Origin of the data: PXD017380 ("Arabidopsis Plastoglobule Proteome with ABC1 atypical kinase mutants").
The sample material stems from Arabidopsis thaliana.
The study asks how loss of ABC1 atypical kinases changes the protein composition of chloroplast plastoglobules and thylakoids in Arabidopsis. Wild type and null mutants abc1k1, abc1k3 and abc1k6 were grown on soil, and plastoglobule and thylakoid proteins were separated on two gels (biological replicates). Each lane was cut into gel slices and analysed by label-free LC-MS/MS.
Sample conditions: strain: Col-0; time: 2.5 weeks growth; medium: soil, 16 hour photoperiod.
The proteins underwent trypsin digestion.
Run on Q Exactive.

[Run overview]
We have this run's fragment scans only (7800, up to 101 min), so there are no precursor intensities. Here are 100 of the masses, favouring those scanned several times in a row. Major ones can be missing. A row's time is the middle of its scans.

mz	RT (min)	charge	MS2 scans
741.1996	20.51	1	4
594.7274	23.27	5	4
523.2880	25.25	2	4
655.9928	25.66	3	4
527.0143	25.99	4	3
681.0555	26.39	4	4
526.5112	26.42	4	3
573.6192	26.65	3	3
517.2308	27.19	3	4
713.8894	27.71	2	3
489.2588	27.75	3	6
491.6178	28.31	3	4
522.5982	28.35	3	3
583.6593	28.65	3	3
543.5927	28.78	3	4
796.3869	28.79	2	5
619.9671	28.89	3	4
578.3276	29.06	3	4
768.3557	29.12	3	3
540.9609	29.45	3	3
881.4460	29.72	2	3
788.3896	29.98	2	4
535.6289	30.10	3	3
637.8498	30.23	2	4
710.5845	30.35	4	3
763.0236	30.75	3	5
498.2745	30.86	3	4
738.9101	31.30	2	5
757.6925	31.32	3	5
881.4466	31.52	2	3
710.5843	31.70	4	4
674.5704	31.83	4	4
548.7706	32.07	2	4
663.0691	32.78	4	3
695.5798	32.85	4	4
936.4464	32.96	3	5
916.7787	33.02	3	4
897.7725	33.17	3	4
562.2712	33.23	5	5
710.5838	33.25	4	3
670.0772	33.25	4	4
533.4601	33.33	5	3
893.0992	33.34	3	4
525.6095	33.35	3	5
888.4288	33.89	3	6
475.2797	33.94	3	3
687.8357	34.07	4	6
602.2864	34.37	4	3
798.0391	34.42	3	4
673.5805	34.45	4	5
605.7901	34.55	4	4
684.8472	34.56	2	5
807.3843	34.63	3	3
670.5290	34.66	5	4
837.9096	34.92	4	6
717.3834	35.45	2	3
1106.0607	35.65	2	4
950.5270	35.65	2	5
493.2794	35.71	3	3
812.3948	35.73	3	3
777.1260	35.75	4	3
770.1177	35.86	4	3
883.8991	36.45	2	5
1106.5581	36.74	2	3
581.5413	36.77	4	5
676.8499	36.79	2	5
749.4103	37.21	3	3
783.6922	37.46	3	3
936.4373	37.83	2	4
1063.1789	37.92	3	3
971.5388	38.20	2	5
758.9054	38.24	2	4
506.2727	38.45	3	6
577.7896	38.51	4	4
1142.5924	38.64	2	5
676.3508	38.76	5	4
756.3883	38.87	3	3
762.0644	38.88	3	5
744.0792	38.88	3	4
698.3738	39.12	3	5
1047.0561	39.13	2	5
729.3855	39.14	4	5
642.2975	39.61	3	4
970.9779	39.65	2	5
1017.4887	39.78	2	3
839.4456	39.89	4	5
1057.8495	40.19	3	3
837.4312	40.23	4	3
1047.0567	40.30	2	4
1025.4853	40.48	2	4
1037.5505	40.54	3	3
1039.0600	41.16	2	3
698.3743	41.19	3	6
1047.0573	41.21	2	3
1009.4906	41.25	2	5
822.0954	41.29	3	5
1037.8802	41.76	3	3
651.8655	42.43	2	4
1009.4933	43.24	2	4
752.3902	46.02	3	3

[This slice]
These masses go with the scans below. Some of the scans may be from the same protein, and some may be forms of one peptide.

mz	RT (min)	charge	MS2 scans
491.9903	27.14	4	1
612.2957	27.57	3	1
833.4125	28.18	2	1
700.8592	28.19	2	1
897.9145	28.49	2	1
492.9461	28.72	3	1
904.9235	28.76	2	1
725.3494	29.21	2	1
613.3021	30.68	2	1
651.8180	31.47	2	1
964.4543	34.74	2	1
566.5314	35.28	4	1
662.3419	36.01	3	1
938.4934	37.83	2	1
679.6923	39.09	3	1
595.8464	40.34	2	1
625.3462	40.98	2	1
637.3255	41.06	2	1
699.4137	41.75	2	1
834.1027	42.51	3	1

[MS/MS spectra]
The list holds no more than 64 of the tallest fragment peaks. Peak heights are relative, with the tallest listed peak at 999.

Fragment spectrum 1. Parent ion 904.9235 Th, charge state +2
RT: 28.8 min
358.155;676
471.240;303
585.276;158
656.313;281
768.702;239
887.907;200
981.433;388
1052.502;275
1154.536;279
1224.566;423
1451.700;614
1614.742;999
Identified fragments:
mz,ion
358.155,b3
471.240,b4
585.276,b5
656.313,b6
981.433,y8
1224.566,y11
1451.700,y13
1614.742,y14
Top hit: GHYLNATAGTC(cam)E(me)EMIK [0.10]; else GHYLNATAGTC(cam)E(me)EMLK [0.10]; else GHYLNATAGTC(cam)EE(me)MIK [0.10]
Protein: Ribulose bisphosphate carboxylase large chain (rbcL, O03042) (or a close relative), if the peptide is right

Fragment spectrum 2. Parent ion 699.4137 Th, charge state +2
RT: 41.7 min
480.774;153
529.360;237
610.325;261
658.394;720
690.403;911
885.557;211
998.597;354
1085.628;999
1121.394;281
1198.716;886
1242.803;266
Identified fragments:
mz,ion
610.325,b6-17
658.394,y6
690.403,p-18(2+)
998.597,y9
1085.628,y10
1198.716,y11
Top hit: QALSNLIEGALLR [0.90]
Protein: Chloroplast sensor kinase, chloroplastic (CSK, F4HVG8)

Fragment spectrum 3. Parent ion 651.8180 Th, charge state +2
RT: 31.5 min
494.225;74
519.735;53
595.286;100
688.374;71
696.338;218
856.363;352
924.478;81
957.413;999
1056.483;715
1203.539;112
Identified fragments:
mz,ion
519.735,y9-18(2+)
595.286,y5
696.338,y6
856.363,y7
957.413,y8
1056.483,y9
1203.539,y10
Top hit: VFVTC(cam)TTGFDR [0.90]
Protein: Phosphoglucan phosphatase LSF1, chloroplastic (LSF1, F4J117)

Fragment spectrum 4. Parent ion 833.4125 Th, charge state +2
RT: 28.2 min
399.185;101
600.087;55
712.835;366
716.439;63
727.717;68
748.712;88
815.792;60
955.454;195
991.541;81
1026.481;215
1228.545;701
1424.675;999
Identified fragments:
mz,ion
399.185,internal-PVSD
712.835,y14(2+)
955.454,y9
1026.481,y10
1228.545,y12
1424.675,y14
Top hit: LQPVSDAGGEATTYTR [0.90]
Protein: GTP-binding protein OBGC, chloroplastic (OBGL, Q8L7L0)

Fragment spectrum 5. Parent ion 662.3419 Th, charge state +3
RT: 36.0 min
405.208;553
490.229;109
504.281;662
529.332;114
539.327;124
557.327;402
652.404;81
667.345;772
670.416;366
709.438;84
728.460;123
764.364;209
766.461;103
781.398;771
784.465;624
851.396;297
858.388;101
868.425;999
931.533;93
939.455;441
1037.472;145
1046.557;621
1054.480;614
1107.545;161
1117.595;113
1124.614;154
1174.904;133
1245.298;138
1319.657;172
Identified fragments:
mz,ion
405.208,y3
504.281,y4
539.327,b5-18
557.327,b5
652.404,b6-18
667.345,y5
670.416,b6
709.438,b7-18
764.364,y14(2+)
766.461,b8-18
781.398,y6
784.465,b8
851.396,y7-17
868.425,y7
931.533,b9
939.455,y8
1037.472,y9-17
1046.557,b10
1054.480,y9
1117.595,b11
Top hit: KIDTVLGGFDASNYVTER [0.99]
Protein: Prolyl endopeptidase (C24_LOCUS4033, A0A5S9WNP3)

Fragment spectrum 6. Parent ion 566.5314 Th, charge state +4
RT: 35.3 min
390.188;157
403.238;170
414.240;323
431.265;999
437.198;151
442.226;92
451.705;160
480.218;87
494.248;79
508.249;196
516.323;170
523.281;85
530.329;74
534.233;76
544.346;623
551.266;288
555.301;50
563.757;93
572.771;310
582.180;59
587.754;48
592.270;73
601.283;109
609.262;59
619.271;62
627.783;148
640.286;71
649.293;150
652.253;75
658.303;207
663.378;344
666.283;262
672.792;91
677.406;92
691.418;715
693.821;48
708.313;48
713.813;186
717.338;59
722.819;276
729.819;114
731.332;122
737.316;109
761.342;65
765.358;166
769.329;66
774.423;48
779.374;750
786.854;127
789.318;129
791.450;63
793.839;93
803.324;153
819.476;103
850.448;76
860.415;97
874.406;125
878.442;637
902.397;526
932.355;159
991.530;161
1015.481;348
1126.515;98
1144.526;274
Identified fragments: none made
Top hit: no reliable match

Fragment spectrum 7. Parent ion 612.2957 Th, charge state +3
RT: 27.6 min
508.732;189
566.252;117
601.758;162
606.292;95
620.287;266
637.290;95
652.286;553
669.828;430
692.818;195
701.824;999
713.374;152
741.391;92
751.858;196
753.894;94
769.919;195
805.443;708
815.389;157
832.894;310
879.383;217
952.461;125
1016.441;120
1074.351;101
Identified fragments:
mz,ion
508.732,y9(2+)
566.252,y10(2+)
601.758,y11(2+)
606.292,p-18(3+)
620.287,y12-64(2+)
637.290,y5
652.286,y12(2+)
692.818,y13-18(2+)
701.824,y13(2+)
832.894,y15(2+)
879.383,y8
1016.441,y9
Top hit: GIYVVTADHGNAEDM(ox)VK [0.99]
Protein: Probable 2,3-bisphosphoglycerate-independent phosphoglycerate mutase 2 (PGM2, Q9M9K1) (or a close relative)

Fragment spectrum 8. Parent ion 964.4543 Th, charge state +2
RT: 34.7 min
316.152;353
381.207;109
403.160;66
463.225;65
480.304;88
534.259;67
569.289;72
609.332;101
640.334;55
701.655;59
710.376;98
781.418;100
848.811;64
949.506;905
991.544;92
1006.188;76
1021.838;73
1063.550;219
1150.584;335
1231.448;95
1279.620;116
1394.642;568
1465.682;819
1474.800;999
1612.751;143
Identified fragments:
mz,ion
316.152,b3
381.207,y3
463.225,b4
534.259,b5
609.332,y5
710.376,y6
781.418,y7
949.506,y9
1063.550,y10
1150.584,y11
1279.620,y12
1394.642,y13
1465.682,y14
1612.751,y15
Top hit: SDLFADESNPAATEVAYK [0.99]
Protein: Methylcrotonoyl-CoA carboxylase subunit alpha, mitochondrial (MCCA, Q42523)

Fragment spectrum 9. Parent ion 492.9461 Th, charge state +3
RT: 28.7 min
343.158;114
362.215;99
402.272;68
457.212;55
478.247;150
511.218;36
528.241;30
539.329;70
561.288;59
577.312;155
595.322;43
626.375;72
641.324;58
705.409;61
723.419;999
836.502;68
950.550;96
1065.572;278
Identified fragments:
mz,ion
362.215,y7(2+)
402.272,y4
539.329,y5
577.312,internal-PSHGVV
641.324,b6
705.409,y7-18
723.419,y7
836.502,y8
950.550,y9
1065.572,y10
Top hit: IANLDNIPSHGVVK [0.90]
Protein: Ferredoxin-dependent glutamate synthase 1, chloroplastic/mitochondrial (GLU1, Q9ZNZ7)

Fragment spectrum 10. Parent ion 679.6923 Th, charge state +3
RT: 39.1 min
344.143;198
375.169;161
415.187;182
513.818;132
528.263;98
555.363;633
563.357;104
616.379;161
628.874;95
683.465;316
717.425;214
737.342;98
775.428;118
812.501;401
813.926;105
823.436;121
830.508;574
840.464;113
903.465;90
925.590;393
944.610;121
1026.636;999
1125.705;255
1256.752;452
Identified fragments:
mz,ion
375.169,b3
513.818,y9(2+)
555.363,y5
563.357,y10(2+)
628.874,y11(2+)
683.465,y6
812.501,y7
823.436,y14-17(2+)
925.590,y8
1026.636,y9
1125.705,y10
1256.752,y11
Top hit: M(ox)NLNEYMVTLEKPLGIR [0.99]
Protein: Phosphoglucan phosphatase LSF1, chloroplastic (LSF1, F4J117)

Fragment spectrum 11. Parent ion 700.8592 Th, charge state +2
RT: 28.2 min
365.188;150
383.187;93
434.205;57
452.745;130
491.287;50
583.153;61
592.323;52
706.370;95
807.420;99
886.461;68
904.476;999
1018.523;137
Identified fragments:
mz,ion
365.188,b4-18
383.187,b4
452.745,y9(2+)
491.287,y5
592.323,y6
706.370,y7
807.420,y8
886.461,y9-18
904.476,y9
1018.523,y10
Top hit: (pyro)-QAVTNPTNTVSGTK [0.90]
Protein: Heat shock 70 kDa protein 10, mitochondrial (HSP70-10, Q9LDZ0)

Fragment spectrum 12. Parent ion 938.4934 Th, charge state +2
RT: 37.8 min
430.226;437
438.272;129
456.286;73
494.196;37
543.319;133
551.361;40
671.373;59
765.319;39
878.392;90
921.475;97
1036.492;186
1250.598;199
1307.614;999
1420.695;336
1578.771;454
Identified fragments:
mz,ion
430.226,y4
438.272,b5-18
456.286,b5
543.319,y5
551.361,b6-18
671.373,y6
921.475,y8
1036.492,y9
1250.598,y11
1307.614,y12
1420.695,y13
1578.771,y15
Top hit: AIIGTIGDVDSYQLPDAK [0.99]
Protein: Presequence protease 1, chloroplastic/mitochondrial (PREP1, Q9LJL3) (or a close relative)

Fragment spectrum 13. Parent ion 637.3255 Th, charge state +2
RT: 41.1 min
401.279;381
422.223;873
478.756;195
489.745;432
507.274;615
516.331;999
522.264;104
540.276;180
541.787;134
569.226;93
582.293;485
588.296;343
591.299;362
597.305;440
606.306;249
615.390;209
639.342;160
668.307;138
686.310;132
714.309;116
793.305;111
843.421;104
Identified fragments:
mz,ion
401.279,y3
422.223,y7(2+)
478.756,y8(2+)
522.264,y4-18
540.276,y4
639.342,y5
843.421,y7
Top hit: ESTLGFVDLLR with an aluminium ion in place of three protons (+23.958 Da) (unlocalised) [0.90]
Protein: Ribulose bisphosphate carboxylase large chain (rbcL, O03042)

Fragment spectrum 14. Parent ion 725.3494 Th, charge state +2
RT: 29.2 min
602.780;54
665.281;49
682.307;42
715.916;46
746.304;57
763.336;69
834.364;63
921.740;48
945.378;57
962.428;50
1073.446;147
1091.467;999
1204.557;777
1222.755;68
Identified fragments: none made
Top hit: unknown

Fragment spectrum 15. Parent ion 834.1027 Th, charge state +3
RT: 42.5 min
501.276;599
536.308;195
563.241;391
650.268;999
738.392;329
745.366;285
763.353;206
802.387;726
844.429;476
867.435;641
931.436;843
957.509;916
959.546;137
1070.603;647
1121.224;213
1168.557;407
Identified fragments:
mz,ion
501.276,y4
738.392,y7-64
745.366,b7
802.387,y7
844.429,b8
867.435,y8-64
931.436,y8
957.509,b9
1070.603,b10
Top hit: VLNM(ox)VDGVLLVVDSVEGPM(ox)PQTR [0.90]
Protein: Putative elongation factor TypA-like SVR3, chloroplastic (SVR3, F4K410)

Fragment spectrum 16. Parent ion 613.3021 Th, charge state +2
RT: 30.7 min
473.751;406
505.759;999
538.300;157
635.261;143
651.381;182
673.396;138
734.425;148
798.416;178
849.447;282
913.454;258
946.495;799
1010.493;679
Identified fragments:
mz,ion
473.751,y8-64(2+)
505.759,y8(2+)
538.300,y4
651.381,y5
734.425,y6-64
798.416,y6
849.447,y7-64
913.454,y7
946.495,y8-64
1010.493,y8
Top hit: TNPDM(ox)LSYLR [0.99]
Protein: Prolyl endopeptidase (C24_LOCUS4033, A0A5S9WNP3)

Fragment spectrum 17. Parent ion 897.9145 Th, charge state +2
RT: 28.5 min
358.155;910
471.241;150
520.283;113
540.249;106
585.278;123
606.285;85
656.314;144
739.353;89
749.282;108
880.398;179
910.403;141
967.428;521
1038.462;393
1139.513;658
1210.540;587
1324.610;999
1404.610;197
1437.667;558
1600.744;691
Identified fragments:
mz,ion
358.155,b3
471.241,b4
520.283,y4
585.278,b5
656.314,b6
739.353,b7-18
910.403,y7
967.428,y8
1038.462,y9
1139.513,y10
1210.540,y11
1324.610,y12
1404.610,b13
1437.667,y13
1600.744,y14
Top hit: GHYLNATAGTC(cam)EEMIK [0.50]; else GHYLNATAGTC(cam)EEMLK [0.50]
The sequence fits with Ile and with Leu.
Protein: Ribulose bisphosphate carboxylase large chain (rbcL, O03042) (or a close relative)

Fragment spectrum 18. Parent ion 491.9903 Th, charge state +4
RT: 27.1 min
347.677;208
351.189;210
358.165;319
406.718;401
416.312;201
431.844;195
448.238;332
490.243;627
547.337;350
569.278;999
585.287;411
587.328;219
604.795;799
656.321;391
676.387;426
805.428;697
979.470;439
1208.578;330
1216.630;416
Identified fragments:
mz,ion
490.243,y7(2+)
547.337,y4
569.278,y9(2+)
585.287,b5
604.795,y10(2+)
656.321,b6
676.387,y5
805.428,y6
979.470,y7
1208.578,y10
Top hit: GHYLNATAGTC(pam)EEMIKR [0.45]; else GHYLNATAGTC(pam)EEMLKR [0.45]
The sequence fits with Ile and with Leu.
Protein: Ribulose bisphosphate carboxylase large chain (rbcL, O03042) (or a close relative)

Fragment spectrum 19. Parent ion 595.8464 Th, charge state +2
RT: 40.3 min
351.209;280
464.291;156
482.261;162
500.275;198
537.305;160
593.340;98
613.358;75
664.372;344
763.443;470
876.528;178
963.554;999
Identified fragments:
mz,ion
351.209,y3
464.291,y4
537.305,y10-18(2+)
593.340,y5
664.372,y6
763.443,y7
876.528,y8
963.554,y9
Top hit: VQSIVAEIFGK [0.99]
Protein: Heat shock 70 kDa protein 10, mitochondrial (HSP70-10, Q9LDZ0)

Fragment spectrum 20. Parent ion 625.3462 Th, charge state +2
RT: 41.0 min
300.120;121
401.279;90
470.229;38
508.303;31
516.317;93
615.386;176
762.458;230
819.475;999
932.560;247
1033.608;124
Compared with scan 13, this peptide measures about 23.96 Da lighter. Moved by the same mass: that scan's y4 to 516.317, y5 to 615.386, y7 to 819.475.
Identified fragments:
mz,ion
300.120,b3-18
470.229,b5-18
508.303,y9-18(2+)
516.317,y4
615.386,y5
762.458,y6
819.475,y7
932.560,y8
1033.608,y9
Top hit: ESTLGFVDLLR [0.99]
Protein: Ribulose bisphosphate carboxylase large chain (rbcL, O03042)

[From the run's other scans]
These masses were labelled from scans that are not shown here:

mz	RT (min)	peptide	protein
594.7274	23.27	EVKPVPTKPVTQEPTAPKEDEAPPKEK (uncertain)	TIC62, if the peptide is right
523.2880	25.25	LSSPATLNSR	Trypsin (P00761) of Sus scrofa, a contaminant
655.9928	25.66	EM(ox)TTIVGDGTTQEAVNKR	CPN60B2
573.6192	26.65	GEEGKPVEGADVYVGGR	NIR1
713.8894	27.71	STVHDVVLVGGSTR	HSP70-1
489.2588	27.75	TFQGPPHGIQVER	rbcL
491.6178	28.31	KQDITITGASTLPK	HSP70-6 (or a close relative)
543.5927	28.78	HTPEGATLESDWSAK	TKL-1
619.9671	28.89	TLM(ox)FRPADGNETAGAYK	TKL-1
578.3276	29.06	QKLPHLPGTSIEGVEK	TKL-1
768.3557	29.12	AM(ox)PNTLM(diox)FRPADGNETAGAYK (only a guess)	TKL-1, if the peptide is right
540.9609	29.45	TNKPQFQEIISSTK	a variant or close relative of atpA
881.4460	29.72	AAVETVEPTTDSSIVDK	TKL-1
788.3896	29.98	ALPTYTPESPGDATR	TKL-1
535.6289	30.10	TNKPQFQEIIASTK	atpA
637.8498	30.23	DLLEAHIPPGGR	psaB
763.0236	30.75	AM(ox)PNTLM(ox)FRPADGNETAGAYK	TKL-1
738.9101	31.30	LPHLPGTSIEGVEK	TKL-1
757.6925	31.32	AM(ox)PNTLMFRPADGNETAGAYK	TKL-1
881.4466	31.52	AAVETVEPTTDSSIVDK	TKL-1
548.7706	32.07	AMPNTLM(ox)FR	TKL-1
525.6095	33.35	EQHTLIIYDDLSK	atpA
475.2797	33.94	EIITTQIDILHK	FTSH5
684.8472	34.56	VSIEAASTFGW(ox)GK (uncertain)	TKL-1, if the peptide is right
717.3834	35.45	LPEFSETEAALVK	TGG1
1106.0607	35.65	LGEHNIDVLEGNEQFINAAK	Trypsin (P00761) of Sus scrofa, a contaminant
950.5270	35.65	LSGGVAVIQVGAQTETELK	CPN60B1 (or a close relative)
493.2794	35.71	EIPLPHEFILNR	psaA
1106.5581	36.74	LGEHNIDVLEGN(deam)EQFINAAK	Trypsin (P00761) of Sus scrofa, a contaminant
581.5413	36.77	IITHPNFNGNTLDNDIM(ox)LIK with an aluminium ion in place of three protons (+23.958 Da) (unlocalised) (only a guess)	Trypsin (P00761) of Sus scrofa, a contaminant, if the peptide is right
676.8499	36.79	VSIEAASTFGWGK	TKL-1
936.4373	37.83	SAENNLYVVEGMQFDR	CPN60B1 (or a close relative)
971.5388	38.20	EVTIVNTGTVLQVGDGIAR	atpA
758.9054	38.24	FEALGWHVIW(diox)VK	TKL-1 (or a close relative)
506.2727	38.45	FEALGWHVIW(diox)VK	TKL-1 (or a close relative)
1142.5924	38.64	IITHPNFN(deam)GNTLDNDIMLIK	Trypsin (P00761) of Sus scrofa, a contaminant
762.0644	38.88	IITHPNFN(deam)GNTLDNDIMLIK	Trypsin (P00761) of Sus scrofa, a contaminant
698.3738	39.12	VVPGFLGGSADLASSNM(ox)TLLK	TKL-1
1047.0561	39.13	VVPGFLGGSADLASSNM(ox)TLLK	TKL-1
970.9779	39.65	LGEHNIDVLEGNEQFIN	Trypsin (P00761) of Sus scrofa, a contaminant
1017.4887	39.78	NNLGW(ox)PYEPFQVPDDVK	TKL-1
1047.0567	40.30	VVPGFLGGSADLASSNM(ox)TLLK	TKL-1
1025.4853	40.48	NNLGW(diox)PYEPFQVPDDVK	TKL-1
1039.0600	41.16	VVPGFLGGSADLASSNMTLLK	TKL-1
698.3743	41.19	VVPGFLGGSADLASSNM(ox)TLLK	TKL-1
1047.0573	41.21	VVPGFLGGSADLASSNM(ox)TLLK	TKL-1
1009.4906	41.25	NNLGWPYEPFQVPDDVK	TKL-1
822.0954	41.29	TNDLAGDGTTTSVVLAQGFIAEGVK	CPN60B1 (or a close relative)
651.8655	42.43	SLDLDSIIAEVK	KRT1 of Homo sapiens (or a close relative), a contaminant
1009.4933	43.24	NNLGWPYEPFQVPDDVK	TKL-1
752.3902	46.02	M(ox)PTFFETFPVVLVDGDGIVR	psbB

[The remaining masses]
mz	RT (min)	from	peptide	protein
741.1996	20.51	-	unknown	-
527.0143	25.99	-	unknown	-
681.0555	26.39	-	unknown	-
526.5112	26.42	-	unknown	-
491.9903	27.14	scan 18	GHYLNATAGTC(pam)EEMIKR (I or L uncertain)	rbcL (or a close relative)
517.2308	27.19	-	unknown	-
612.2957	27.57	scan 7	GIYVVTADHGNAEDM(ox)VK	PGM2 (or a close relative)
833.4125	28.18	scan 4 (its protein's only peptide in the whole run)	LQPVSDAGGEATTYTR	OBGL (rests on one peptide)
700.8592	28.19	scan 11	(pyro)-QAVTNPTNTVSGTK	HSP70-10
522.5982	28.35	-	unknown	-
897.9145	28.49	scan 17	GHYLNATAGTC(cam)EEMIK (I or L uncertain)	rbcL (or a close relative)
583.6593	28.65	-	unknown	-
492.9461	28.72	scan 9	IANLDNIPSHGVVK	GLU1
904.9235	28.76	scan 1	GHYLNATAGTC(cam)E(me)EMIK (only a guess)	rbcL (or a close relative), if the peptide is right
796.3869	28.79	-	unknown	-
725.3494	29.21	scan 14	unknown	-
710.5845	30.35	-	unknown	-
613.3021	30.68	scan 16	TNPDM(ox)LSYLR	Prolyl endopeptidase (A0A5S9WNP3)
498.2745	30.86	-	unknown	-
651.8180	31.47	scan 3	VFVTC(cam)TTGFDR	LSF1
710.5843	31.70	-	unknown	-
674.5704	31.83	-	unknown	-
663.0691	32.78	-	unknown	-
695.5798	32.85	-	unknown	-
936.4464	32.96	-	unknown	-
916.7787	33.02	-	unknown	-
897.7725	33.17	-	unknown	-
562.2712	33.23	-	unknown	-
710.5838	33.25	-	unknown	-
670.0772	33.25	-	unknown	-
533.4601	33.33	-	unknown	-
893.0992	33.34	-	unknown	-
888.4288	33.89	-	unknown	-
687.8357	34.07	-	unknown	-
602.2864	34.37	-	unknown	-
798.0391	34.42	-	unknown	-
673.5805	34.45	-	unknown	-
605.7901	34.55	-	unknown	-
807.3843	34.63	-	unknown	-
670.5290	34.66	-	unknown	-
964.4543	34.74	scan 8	SDLFADESNPAATEVAYK	MCCA
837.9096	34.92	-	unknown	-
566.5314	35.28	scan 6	unknown	-
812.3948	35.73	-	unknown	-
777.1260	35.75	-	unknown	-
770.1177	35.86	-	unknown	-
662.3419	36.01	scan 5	KIDTVLGGFDASNYVTER	Prolyl endopeptidase (A0A5S9WNP3)
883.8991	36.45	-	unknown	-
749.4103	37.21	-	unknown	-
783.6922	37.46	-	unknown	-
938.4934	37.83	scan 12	AIIGTIGDVDSYQLPDAK	PREP1 (or a close relative)
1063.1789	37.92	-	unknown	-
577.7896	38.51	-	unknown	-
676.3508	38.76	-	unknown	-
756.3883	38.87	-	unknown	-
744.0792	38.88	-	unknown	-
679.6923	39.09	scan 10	M(ox)NLNEYMVTLEKPLGIR	LSF1
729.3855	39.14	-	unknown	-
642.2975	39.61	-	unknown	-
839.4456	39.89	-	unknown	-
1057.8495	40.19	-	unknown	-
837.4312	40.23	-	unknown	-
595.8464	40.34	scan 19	VQSIVAEIFGK	HSP70-10
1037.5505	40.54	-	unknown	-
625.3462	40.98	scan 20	ESTLGFVDLLR	rbcL
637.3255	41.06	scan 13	ESTLGFVDLLR with an aluminium ion in place of three protons (+23.958 Da); the site is not settled	rbcL
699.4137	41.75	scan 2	QALSNLIEGALLR	CSK
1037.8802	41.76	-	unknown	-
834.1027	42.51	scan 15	VLNM(ox)VDGVLLVVDSVEGPM(ox)PQTR	SVR3

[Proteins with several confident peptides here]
- Scans 3 and 10: 2 peptides of Phosphoglucan phosphatase LSF1, chloroplastic (LSF1, F4J117). These scans cover residues 72-88 and 386-396 of its 591 residues.
- Scans 5 and 16: 2 peptides of Prolyl endopeptidase (C24_LOCUS4033, A0A5S9WNP3). These scans cover residues 124-133 and 514-531 of its 797 residues.
- Scans 11 and 19: 2 peptides of Heat shock 70 kDa protein 10, mitochondrial (HSP70-10, Q9LDZ0). These scans cover residues 112-125 and 398-408 of its 682 residues.
- Scans 13, 17, 18 and 20: 3 peptides of Ribulose bisphosphate carboxylase large chain (rbcL, O03042). These scans cover residues 237-253 and 340-350 of its 479 residues. 2 of the peptides could also come from a close relative. Scan 1 may belong here too.